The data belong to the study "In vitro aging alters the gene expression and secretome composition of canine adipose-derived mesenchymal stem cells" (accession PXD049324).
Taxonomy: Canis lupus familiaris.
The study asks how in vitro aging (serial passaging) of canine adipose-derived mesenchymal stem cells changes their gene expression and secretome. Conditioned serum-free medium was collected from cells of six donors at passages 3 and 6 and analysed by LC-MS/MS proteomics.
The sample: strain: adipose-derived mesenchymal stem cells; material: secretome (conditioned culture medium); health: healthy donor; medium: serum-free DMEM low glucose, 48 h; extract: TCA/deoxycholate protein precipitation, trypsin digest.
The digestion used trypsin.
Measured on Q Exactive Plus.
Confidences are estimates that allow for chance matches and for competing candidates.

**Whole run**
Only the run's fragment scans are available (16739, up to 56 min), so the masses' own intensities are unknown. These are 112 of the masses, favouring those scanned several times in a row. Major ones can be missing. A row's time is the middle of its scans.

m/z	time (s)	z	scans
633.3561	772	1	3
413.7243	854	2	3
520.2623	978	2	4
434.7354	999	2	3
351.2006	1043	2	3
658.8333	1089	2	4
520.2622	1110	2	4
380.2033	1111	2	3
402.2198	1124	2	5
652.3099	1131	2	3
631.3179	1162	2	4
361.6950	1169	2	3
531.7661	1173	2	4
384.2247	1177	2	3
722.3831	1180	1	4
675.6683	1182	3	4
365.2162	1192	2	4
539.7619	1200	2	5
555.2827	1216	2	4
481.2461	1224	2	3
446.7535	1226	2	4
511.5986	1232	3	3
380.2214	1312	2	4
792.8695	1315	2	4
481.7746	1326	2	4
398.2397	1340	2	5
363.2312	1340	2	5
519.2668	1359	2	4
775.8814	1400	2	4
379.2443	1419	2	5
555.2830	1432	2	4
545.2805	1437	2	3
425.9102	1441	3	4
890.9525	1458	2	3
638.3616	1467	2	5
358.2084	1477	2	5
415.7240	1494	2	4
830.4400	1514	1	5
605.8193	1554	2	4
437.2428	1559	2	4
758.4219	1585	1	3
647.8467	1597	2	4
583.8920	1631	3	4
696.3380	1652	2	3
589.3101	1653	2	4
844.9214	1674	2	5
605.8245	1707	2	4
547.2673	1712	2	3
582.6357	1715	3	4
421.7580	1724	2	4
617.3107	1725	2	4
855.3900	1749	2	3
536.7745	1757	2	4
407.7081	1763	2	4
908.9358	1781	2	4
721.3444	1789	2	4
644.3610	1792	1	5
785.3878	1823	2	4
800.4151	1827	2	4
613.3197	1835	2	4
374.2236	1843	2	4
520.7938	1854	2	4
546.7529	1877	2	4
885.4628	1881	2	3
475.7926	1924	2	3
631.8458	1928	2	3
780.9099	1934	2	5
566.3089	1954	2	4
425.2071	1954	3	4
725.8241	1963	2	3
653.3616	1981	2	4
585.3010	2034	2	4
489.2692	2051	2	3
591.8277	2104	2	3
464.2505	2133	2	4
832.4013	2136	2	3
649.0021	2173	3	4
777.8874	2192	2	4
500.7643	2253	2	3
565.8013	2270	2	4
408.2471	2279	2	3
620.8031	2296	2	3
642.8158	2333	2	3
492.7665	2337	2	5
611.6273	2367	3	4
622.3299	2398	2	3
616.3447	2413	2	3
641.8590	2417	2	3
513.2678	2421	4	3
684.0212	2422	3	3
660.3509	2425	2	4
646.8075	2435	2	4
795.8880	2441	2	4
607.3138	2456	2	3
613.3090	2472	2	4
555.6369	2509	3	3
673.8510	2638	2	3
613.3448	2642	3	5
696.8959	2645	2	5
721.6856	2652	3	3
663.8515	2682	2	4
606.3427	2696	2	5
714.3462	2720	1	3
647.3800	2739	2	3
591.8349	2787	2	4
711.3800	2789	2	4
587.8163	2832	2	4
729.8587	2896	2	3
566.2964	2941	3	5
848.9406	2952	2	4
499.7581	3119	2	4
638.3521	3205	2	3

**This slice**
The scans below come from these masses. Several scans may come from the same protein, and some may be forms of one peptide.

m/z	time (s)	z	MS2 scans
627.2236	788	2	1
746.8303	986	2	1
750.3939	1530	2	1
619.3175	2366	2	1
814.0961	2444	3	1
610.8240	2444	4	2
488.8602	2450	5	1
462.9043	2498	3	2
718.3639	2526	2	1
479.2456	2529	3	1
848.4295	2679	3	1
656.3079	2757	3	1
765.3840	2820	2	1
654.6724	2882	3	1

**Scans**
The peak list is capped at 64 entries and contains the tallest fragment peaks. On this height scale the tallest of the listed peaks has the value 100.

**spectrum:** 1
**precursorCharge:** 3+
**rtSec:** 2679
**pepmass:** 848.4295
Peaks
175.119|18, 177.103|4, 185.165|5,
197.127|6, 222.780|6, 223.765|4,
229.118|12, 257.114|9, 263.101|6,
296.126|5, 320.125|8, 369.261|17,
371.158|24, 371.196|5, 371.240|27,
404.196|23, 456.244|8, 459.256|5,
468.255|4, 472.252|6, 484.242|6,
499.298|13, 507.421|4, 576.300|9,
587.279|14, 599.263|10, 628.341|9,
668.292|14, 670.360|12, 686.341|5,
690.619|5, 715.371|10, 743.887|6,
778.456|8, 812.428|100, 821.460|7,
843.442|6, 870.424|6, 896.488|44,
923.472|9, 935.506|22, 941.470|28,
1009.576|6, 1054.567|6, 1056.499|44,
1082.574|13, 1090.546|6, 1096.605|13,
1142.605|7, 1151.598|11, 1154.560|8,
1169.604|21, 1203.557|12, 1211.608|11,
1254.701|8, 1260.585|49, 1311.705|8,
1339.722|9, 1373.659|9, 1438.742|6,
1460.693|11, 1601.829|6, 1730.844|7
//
Peak labels:
* 175.119 = y1 +R
* 371.240 = y3 +PV
* 499.298 = y4 +Q
* 628.341 = y5 +E
* 715.371 = y6 +S
* 812.428 = y7 +P
* 941.470 = y8 +E
* 1056.499 = y9 +D
* 1203.557 = y10 +F
* 1260.585 = y11 +G
* 1373.659 = y12 +L
* 1460.693 = y13 +S
* 369.261 = b3 +VLR
* 821.460 = b9
* 935.506 = b10 +N
* 468.255 = b10 2+
* 1082.574 = b11 +F
* 1169.604 = b12 +S
* 1339.722 = b14 +LG
* 670.360 = b14 2+
* 743.887 = b15 2+ +F
* 1601.829 = b16 +D
* 1730.844 = b17 +E
* 459.256 = b10-H2O 2+
* 1151.598 = b12-H2O
* 576.300 = b12-H2O 2+
* 185.165 = a2
* 197.127 = int PV
* 263.101 = int FD
* 320.125 = int GFD
Best candidate: VLRPPGGGSNFSLGFDEPSEQPVR picked at isotope +1 (99%)

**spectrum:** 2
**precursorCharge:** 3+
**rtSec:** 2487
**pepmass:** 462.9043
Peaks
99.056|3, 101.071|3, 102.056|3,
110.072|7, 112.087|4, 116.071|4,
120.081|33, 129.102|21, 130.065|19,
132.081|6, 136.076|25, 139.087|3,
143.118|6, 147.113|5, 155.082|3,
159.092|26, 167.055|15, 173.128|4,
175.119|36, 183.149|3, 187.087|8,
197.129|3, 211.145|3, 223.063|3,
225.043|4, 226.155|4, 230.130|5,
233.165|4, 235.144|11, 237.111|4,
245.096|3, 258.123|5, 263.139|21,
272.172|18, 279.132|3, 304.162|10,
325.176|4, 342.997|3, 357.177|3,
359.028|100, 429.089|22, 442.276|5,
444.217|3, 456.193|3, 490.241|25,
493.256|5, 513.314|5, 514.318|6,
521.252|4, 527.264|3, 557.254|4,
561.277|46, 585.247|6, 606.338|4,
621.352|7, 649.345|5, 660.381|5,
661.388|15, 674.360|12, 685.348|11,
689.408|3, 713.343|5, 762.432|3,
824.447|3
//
Peak labels:
* 175.119 = y1 +R
* 304.162 = y2 +E
* 490.241 = y3 +W
* 561.277 = y4 +A
* 674.360 = y5 +L
* 226.155 = b2 +KP
* 527.264 = b5 +PM[+15.9949]G
* 713.343 = b6 +W
* 357.177 = b6 2+
* 237.111 = y3-NH3 2+
* 649.345 = b6-CH4SO
* 762.432 = b7-CH4SO
* 685.348 = a6
* 585.247 = int PPM[+15.9949]GW
* 102.056 = immonium E
* 112.087 = immonium R-NH3
* 159.092 = immonium W
Best candidate: KPPM[+15.9949]GWLAWER (99%)

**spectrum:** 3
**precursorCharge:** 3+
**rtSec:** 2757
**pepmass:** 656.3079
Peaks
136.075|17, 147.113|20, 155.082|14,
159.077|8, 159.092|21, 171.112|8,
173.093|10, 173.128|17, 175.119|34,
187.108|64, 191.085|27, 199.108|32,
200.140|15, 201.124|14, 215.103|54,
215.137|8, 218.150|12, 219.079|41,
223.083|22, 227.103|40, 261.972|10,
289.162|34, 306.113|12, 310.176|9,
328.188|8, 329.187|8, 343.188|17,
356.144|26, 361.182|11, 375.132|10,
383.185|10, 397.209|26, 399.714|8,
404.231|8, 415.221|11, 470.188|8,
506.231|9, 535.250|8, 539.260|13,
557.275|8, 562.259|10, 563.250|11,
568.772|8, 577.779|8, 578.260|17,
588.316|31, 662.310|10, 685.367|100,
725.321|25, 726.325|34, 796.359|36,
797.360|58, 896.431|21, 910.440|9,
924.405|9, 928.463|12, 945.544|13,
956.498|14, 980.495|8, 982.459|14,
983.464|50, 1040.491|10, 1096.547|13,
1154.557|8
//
Peak labels:
* 147.113 = y1 +K
* 218.150 = y2 +A
* 404.231 = y3 +W
* 588.316 = y5 +PS
* 685.367 = y6 +P
* 343.188 = y6 2+
* 928.463 = y8 +EN
* 1154.557 = y10 +PE
* 577.779 = y10 2+
* 219.079 = b2 +M[+15.9949]A
* 306.113 = b3 +S
* 506.231 = b5 +SI
* 200.140 = y2-H2O
* 201.124 = y2-NH3
* 910.440 = y8-H2O
* 568.772 = y10-H2O 2+
* 155.082 = b2-CH4SO
* 375.132 = b4-H2O
* 191.085 = a2
* 356.144 = int PEE
* 470.188 = int PEEN
* 539.260 = int PPSWA
* 159.092 = immonium W
Best candidate: M[+15.9949]ASSIFGTPEENPPSWAK picked at isotope +2 (99%)

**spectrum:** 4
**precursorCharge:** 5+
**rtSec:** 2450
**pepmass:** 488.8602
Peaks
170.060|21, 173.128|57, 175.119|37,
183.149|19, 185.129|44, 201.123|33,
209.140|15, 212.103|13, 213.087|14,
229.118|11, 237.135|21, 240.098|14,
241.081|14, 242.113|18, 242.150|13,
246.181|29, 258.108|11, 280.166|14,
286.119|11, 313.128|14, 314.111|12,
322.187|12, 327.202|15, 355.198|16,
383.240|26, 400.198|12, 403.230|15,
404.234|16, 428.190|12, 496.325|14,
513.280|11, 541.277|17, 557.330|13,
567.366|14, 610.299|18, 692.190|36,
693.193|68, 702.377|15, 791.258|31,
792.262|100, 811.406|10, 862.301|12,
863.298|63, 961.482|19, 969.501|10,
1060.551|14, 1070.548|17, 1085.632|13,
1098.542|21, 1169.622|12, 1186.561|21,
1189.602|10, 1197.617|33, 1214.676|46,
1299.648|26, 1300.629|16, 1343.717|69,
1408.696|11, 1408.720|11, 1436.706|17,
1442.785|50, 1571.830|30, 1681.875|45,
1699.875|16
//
Peak labels:
* 246.181 = y2 +VK
* 383.240 = y3 +H
* 496.325 = y4 +L
* 567.366 = y5 +A
* 1085.632 = y9
* 1214.676 = y10 +E
* 1343.717 = y11 +E
* 1442.785 = y12 +V
* 1571.830 = y13 +E
* 1699.875 = y14 +Q
* 428.190 = b4
* 541.277 = b5 +L
* 1681.875 = y14-H2O
* 313.128 = b3-H2O
* 610.299 = b6-H2O
* 400.198 = a4
* 513.280 = a5
* 242.113 = int SGP
* 322.187 = int HAL
* 355.198 = int SGPL
Best candidate: WSGPLSLQEVEERPQHALHVK (99%)

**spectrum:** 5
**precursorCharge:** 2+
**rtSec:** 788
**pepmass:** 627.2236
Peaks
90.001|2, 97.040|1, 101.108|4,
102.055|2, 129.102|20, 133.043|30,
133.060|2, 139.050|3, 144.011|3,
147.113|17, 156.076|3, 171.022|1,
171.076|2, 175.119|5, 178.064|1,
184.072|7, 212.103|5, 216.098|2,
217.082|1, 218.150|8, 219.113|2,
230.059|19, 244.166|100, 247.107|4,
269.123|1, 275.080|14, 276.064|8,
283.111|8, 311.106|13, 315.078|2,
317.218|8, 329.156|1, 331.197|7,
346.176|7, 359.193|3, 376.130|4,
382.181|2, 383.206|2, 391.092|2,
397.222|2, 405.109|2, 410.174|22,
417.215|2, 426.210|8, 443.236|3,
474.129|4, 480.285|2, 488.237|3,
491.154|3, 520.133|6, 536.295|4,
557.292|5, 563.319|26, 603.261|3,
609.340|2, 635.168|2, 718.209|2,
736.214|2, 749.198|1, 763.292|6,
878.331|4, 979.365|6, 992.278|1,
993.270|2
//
Peak labels:
* 147.113 = y1 +K
* 244.166 = y2 +P
* 359.193 = y3 +D
* 488.237 = y4 +E
* 603.261 = y5 +D
* 763.292 = y6 +C[+57.0215]
* 979.365 = y8 +TD
* 275.080 = b2 +C[+57.0215]N
* 376.130 = b3 +T
* 491.154 = b4 +D
* 129.102 = y1-H2O
* 474.129 = b4-NH3
* 992.278 = b8-H2O
* 133.043 = a1
* 216.098 = int NT
* 217.082 = int TD
* 276.064 = int DC[+57.0215]
* 391.092 = int DC[+57.0215]D
* 405.109 = int C[+57.0215]DE
* 520.133 = int DC[+57.0215]DE
* 101.108 = immonium K
* 102.055 = immonium E
Best candidate: C[+57.0215]NTDC[+57.0215]DEDPK (99%)

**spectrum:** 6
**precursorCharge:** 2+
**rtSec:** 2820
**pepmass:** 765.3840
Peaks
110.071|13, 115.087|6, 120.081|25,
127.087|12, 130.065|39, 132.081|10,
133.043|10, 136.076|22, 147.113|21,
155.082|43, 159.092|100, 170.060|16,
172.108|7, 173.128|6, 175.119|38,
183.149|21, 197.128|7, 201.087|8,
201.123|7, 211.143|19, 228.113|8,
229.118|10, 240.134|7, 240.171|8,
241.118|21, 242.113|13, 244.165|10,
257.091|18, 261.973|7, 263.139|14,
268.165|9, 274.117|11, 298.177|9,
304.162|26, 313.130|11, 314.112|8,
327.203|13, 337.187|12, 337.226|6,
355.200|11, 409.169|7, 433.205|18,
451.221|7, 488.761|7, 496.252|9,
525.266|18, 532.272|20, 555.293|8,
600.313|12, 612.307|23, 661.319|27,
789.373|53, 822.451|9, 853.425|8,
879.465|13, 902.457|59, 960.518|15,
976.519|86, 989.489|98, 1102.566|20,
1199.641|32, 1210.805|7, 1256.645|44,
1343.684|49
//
Against scan 4, the neutral mass is about 910.51 Da lighter. Moved by the same mass: that scan's y9 to 175.119 (y1 here), y10 to 304.162 (y2 here), y11 to 433.205 (y3 here), y12 to 532.272 (y4 here), y13 to 661.319 (y5 here).
Peak labels:
* 175.119 = y1 +R
* 304.162 = y2 +E
* 433.205 = y3 +E
* 532.272 = y4 +V
* 661.319 = y5 +E
* 789.373 = y6 +Q
* 902.457 = y7 +L
* 989.489 = y8 +S
* 1102.566 = y9 +L
* 1199.641 = y10 +P
* 600.313 = y10 2+
* 1256.645 = y11 +G
* 1343.684 = y12 +S
* 274.117 = b2 +WS
* 313.130 = b3-H2O
* 127.087 = int GP-CO
* 155.082 = int GP
* 173.128 = int LS-CO
* 183.149 = int PL-CO
* 201.123 = int LS
* 211.143 = int PL
* 229.118 = int EV
* 242.113 = int SGP
* 268.165 = int GPL
* 298.177 = int PLS
* 355.200 = int SGPL
* 159.092 = immonium W
Best candidate: WSGPLSLQEVEER (99%)

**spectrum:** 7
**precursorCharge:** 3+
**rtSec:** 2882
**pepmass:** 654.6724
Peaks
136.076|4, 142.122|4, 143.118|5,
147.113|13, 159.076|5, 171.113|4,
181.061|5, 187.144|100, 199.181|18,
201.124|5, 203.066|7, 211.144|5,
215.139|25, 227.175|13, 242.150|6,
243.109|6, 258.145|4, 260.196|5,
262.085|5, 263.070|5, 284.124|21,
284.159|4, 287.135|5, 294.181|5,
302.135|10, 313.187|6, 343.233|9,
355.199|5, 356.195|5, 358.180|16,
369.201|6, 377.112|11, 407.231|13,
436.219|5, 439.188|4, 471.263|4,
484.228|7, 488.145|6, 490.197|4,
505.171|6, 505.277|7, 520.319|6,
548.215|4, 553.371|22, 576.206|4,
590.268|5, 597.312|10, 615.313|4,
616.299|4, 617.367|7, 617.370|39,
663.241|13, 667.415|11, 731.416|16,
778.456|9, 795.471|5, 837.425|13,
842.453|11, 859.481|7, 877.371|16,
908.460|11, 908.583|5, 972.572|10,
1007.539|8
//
Peak labels:
* 147.113 = y1 +K
* 260.196 = y2 +I
* 407.231 = y3 +M[+15.9949]
* 520.319 = y4 +L
* 617.370 = y5 +P
* 731.416 = y6 +N
* 859.481 = y7 +Q
* 972.572 = y8 +L
* 215.139 = b2 +TI
* 615.313 = b6
* 877.371 = b8 +M[+15.9949]D
* 343.233 = y3-CH4SO
* 553.371 = y5-CH4SO
* 667.415 = y6-CH4SO
* 795.471 = y7-CH4SO
* 842.453 = y7-NH3
* 284.159 = b3-H2O
* 355.199 = b4-H2O
* 187.144 = a2
* 159.076 = int SA
* 199.181 = int IL-CO
* 201.124 = int IS
* 211.144 = int PL
* 227.175 = int IL
* 242.150 = int LQ
* 243.109 = int QN
* 262.085 = int NM[+15.9949]
* 263.070 = int M[+15.9949]D
* 287.135 = int SAQ
* 356.195 = int LQN
* 358.180 = int PLM[+15.9949]
* 377.112 = int NM[+15.9949]D
* 471.263 = int PLM[+15.9949]I
* 490.197 = int NM[+15.9949]DI
* 505.171 = int QNM[+15.9949]D
Best candidate: TISAQNM[+15.9949]DILQNPLM[+15.9949]IK (99%)

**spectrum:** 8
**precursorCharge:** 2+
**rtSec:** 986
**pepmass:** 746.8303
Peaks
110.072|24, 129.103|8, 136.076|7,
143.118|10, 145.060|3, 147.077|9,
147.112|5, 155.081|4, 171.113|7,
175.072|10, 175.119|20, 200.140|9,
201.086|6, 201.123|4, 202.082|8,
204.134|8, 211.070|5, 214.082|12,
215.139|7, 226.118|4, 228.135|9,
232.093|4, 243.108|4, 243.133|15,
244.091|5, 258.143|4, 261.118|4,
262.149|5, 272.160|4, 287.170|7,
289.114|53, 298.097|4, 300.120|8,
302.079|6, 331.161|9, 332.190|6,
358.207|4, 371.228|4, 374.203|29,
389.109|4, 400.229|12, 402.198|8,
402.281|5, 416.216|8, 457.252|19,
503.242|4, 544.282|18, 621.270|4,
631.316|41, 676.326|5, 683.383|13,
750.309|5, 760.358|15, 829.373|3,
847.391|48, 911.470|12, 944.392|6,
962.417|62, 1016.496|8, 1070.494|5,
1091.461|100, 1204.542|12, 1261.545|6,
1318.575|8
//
Peak labels:
* 175.119 = y1 +R
* 400.229 = y3 +PQ
* 457.252 = y4 +G
* 544.282 = y5 +S
* 631.316 = y6 +S
* 760.358 = y7 +E
* 847.391 = y8 +S
* 962.417 = y9 +D
* 1091.461 = y10 +E
* 1204.542 = y11 +I
* 175.072 = b2 +SS
* 232.093 = b3 +G
* 289.114 = b4 +G
* 402.198 = b5 +I
* 829.373 = y8-H2O
* 214.082 = b3-H2O
* 147.077 = a2
* 261.118 = a4
* 374.203 = a5
* 143.118 = int GI-CO
* 145.060 = int SG
* 155.081 = int GP
* 171.113 = int GI
* 202.082 = int SGG
* 215.139 = int IE-CO
* 226.118 = int PQ
* 228.135 = int GGI
* 243.133 = int IE
Best candidate: SSGGIEDSESSGPQR (99%)

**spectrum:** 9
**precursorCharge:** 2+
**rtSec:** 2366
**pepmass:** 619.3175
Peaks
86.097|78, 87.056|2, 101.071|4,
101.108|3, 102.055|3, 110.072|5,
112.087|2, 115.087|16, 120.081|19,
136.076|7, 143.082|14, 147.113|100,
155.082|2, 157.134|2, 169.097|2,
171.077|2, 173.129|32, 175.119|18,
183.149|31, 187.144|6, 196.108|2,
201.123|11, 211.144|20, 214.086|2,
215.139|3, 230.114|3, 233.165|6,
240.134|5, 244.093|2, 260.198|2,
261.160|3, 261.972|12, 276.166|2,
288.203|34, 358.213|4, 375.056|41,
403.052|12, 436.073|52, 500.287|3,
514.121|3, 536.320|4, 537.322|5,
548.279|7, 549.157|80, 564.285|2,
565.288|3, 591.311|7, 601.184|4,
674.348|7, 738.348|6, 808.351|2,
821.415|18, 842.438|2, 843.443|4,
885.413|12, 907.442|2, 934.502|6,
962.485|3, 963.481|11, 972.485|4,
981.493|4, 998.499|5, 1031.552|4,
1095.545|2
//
Peak labels:
* 175.119 = y1 +R
* 288.203 = y2 +L
* 591.311 = y5 +STD
* 738.348 = y6 +M[+15.9949]
* 885.413 = y7 +F
* 998.499 = y8 +L
* 1095.545 = y9 +P
* 548.279 = y9 2+
* 143.082 = b2 +AA
* 240.134 = b3 +P
* 500.287 = b5 +LF
* 674.348 = y6-CH4SO
* 821.415 = y7-CH4SO
* 934.502 = y8-CH4SO
* 1031.552 = y9-CH4SO
* 115.087 = a2
* 358.213 = int PLF
* 86.097 = immonium L/I
* 112.087 = immonium R-NH3
* 120.081 = immonium F
Best candidate: AAPLFM[+15.9949]STDLR (99%)

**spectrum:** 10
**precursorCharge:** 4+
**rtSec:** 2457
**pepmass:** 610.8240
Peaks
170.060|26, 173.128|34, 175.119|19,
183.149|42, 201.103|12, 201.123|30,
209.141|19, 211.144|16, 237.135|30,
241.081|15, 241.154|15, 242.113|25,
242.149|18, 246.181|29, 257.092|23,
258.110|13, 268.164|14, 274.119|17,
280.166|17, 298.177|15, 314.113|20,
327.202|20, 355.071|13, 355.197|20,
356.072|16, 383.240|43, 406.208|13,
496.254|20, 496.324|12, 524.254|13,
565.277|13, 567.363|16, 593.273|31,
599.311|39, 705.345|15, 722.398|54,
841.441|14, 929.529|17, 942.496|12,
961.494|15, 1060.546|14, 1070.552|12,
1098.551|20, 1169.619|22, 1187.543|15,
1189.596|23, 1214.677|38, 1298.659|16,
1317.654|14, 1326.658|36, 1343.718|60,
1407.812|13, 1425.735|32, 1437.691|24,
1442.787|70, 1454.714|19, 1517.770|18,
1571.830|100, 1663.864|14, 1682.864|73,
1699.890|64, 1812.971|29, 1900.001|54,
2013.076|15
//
Same neutral mass as scan 4, at another charge and at about the same time. Shared peaks include that scan's y3, y4, y5, y10, y11, y12, y13 and y14.
Peak labels:
* 246.181 = y2 +VK
* 383.240 = y3 +H
* 496.324 = y4 +L
* 567.363 = y5 +A
* 929.529 = y8 +PQH
* 1214.677 = y10 +ER
* 1343.718 = y11 +E
* 1442.787 = y12 +V
* 1571.830 = y13 +E
* 1699.890 = y14 +Q
* 1812.971 = y15 +L
* 1900.001 = y16 +S
* 2013.076 = y17 +L
* 274.119 = b2 +WS
* 1682.864 = y14-NH3
* 841.441 = y14-H2O 2+
* 173.128 = int LS-CO
* 183.149 = int PL-CO
* 201.123 = int LS
* 209.141 = int HV-CO
* 211.144 = int PL
* 237.135 = int HV
* 242.113 = int SGP
* 242.149 = int LQ
* 258.110 = int QE
* 268.164 = int GPL
* 280.166 = int PLS-H2O
* 298.177 = int PLS
* 355.197 = int SGPL
Best candidate: WSGPLSLQEVEERPQHALHVK (99%)

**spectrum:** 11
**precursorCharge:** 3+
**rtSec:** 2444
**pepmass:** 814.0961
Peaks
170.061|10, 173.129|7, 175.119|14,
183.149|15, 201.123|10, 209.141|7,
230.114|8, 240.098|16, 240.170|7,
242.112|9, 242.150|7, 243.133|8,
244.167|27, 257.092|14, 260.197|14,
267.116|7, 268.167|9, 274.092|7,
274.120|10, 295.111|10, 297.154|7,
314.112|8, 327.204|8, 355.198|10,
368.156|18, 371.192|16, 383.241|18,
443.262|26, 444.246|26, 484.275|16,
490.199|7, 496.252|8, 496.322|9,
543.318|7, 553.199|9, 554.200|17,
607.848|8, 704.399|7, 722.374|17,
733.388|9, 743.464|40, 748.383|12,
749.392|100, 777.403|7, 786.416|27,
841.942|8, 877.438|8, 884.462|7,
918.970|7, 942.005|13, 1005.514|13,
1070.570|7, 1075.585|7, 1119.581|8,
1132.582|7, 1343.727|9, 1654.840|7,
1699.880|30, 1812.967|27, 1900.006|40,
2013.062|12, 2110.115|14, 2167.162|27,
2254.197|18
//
Same neutral mass as scan 10, in a different charge state and at about the same time. The peaks in common include that scan's b2, y3, y4, y11, y14, y15, y16 and y17.
Peak labels:
* 383.241 = y3 +HVK
* 496.322 = y4 +L
* 543.318 = y9 2+
* 607.848 = y10 2+ +E
* 1343.727 = y11 +E
* 786.416 = y13 2+ +EV
* 1699.880 = y14 +Q
* 1812.967 = y15 +L
* 1900.006 = y16 +S
* 2013.062 = y17 +L
* 2110.115 = y18 +P
* 2167.162 = y19 +G
* 2254.197 = y20 +S
* 274.120 = b2 +WS
* 777.403 = y13-H2O 2+
* 841.942 = y14-NH3 2+
* 942.005 = y16-NH3 2+
* 1075.585 = y19-NH3 2+
* 242.112 = int SGP
* 268.167 = int GPL
* 355.198 = int SGPL
* 371.192 = int LQE
Best candidate: WSGPLSLQEVEERPQHALHVK (99%)

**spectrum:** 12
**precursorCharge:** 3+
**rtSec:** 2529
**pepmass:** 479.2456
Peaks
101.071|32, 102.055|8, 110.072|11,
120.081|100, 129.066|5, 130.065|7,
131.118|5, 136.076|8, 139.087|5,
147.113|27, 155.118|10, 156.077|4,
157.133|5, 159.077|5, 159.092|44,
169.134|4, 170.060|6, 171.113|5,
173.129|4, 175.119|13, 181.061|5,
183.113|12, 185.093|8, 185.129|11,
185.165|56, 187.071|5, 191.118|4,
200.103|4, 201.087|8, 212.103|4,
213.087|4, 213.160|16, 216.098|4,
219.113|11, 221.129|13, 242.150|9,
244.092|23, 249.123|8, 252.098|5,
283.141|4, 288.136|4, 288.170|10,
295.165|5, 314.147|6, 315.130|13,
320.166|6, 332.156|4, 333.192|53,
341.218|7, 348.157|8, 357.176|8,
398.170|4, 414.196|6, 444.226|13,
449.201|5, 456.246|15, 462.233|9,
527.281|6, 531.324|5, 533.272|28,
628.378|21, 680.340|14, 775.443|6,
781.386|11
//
Peak labels:
* 147.113 = y1 +K
* 333.192 = y2 +W
* 462.233 = y3 +E
* 533.272 = y4 +A
* 680.340 = y5 +F
* 781.386 = y6 +T
* 213.160 = b2 +VI
* 341.218 = b3 +Q
* 456.246 = b4 +D
* 527.281 = b5 +A
* 444.226 = y3-H2O
* 185.165 = a2
* 159.077 = int DA-CO
* 187.071 = int DA
* 191.118 = int FA-CO
* 200.103 = int AQ
* 201.087 = int AE
* 216.098 = int QD-CO
* 219.113 = int FA
* 221.129 = int TF-CO
* 242.150 = int IQ
* 244.092 = int QD
* 249.123 = int TF
* 315.130 = int QDA
* 348.157 = int FAE
* 357.176 = int IQD
* 449.201 = int TFAE
* 101.071 = immonium Q
* 102.055 = immonium E
* 120.081 = immonium F
* 159.092 = immonium W
Best candidate: VIQDAQTFAEWK (99%)

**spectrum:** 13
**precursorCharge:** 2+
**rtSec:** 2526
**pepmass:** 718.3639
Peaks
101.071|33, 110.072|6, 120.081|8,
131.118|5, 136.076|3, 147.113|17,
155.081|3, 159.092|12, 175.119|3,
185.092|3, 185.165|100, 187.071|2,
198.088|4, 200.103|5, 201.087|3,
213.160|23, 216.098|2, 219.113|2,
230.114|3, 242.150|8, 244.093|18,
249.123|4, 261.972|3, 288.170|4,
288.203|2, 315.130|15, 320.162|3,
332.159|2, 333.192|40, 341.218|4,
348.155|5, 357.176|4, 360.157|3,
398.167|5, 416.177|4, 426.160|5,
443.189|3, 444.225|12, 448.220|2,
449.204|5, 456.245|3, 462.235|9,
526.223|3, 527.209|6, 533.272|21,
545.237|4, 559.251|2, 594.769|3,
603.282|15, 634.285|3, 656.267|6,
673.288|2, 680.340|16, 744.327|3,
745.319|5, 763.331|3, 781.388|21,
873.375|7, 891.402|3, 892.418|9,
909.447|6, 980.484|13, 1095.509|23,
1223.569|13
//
Same neutral mass as scan 12, in a different charge state and at about the same time. Shared peaks include that scan's b3, b4, y1, y2, y3, y4, y5 and y6.
Peak labels:
* 147.113 = y1 +K
* 333.192 = y2 +W
* 462.235 = y3 +E
* 533.272 = y4 +A
* 680.340 = y5 +F
* 781.388 = y6 +T
* 909.447 = y7 +Q
* 980.484 = y8 +A
* 1095.509 = y9 +D
* 1223.569 = y10 +Q
* 213.160 = b2 +VI
* 341.218 = b3 +Q
* 456.245 = b4 +D
* 444.225 = y3-H2O
* 892.418 = y7-NH3
* 603.282 = y10-H2O 2+
* 185.165 = a2
* 187.071 = int DA
* 200.103 = int AQ
* 201.087 = int AE
* 216.098 = int QD-CO
* 219.113 = int FA
* 230.114 = int QT
* 242.150 = int IQ
* 244.093 = int QD
* 249.123 = int TF
* 315.130 = int QDA
* 320.162 = int TFA
* 348.155 = int FAE
* 357.176 = int IQD
* 416.177 = int DAQT
* 443.189 = int QDAQ
* 448.220 = int AQTF
* 449.204 = int TFAE
* 101.071 = immonium Q
* 120.081 = immonium F
* 159.092 = immonium W
Best candidate: VIQDAQTFAEWK (99%)

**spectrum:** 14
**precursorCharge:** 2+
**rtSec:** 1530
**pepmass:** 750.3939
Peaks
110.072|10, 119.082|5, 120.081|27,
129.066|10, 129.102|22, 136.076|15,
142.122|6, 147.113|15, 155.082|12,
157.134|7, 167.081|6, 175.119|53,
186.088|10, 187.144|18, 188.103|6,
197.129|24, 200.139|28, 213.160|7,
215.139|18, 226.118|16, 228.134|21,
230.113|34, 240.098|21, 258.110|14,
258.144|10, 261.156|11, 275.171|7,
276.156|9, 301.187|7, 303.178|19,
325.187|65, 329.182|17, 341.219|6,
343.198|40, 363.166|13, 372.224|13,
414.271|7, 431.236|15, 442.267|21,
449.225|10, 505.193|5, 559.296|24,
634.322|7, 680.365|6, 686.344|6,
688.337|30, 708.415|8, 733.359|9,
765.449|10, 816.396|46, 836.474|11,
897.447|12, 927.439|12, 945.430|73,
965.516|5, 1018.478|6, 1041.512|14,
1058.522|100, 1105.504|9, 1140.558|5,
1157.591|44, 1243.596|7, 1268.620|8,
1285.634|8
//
Peak labels:
* 175.119 = y1 +R
* 303.178 = y2 +Q
* 431.236 = y3 +Q
* 559.296 = y4 +Q
* 688.337 = y5 +E
* 816.396 = y6 +Q
* 945.430 = y7 +E
* 1058.522 = y8 +L
* 1157.591 = y9 +V
* 215.139 = b2 +LT
* 343.198 = b3 +Q
* 442.267 = b4 +V
* 1140.558 = y9-NH3
* 1268.620 = y10-NH3
* 634.322 = y10-H2O 2+
* 197.129 = b2-H2O
* 325.187 = b3-H2O
* 187.144 = a2
* 414.271 = a4
* 200.139 = int QV-CO
* 213.160 = int VL
* 228.134 = int QV
* 230.113 = int TQ
* 240.098 = int EQ-H2O
* 258.110 = int EQ
* 329.182 = int TQV
* 341.219 = int QVL
Best candidate: LTQVLEQEQQQR (99%)

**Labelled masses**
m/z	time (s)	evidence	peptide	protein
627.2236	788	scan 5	C[+57.0215]NTDC[+57.0215]DEDPK	NAGA
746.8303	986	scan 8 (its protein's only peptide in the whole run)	SSGGIEDSESSGPQR	JPT1 (rests on one peptide)
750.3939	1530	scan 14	LTQVLEQEQQQR	Soluble scavenger receptor cysteine-rich domain-containing protein SSC5D (A0A8C0LUG5)
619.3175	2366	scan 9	AAPLFM[+15.9949]STDLR	NAGA
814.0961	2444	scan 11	WSGPLSLQEVEERPQHALHVK	PEBP1
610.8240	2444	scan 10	WSGPLSLQEVEERPQHALHVK	PEBP1
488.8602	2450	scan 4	WSGPLSLQEVEERPQHALHVK	PEBP1
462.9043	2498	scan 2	KPPM[+15.9949]GWLAWER	NAGA
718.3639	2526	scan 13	VIQDAQTFAEWK	NAGA
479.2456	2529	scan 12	VIQDAQTFAEWK	NAGA
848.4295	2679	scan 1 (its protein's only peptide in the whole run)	VLRPPGGGSNFSLGFDEPSEQPVR picked at isotope +1	JPT1 (rests on one peptide)
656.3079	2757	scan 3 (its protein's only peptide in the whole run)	M[+15.9949]ASSIFGTPEENPPSWAK picked at isotope +2	JPT1 (rests on one peptide)
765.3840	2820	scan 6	WSGPLSLQEVEER	PEBP1
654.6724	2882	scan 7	TISAQNM[+15.9949]DILQNPLM[+15.9949]IK	NAGA

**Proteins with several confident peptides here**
- Scans 1, 3 and 8: 3 peptides of Jupiter microtubule associated homolog 1 (JPT1, A0A8C0M5P7). These scans cover residues 20-43, 47-64 and 70-84 of its 181 residues.
- Scans 2, 5, 7, 9, 12 and 13: 5 peptides of Alpha-galactosidase (NAGA, A0A8C0PJN6). These scans cover residues 25-35, 38-47, 138-149 and 277-304 of its 411 residues.
- Scans 4, 6, 10 and 11: 2 peptides of Phosphatidylethanolamine-binding protein 1 (PEBP1, Q3YIX4). These scans cover residues 8-28 of its 187 residues.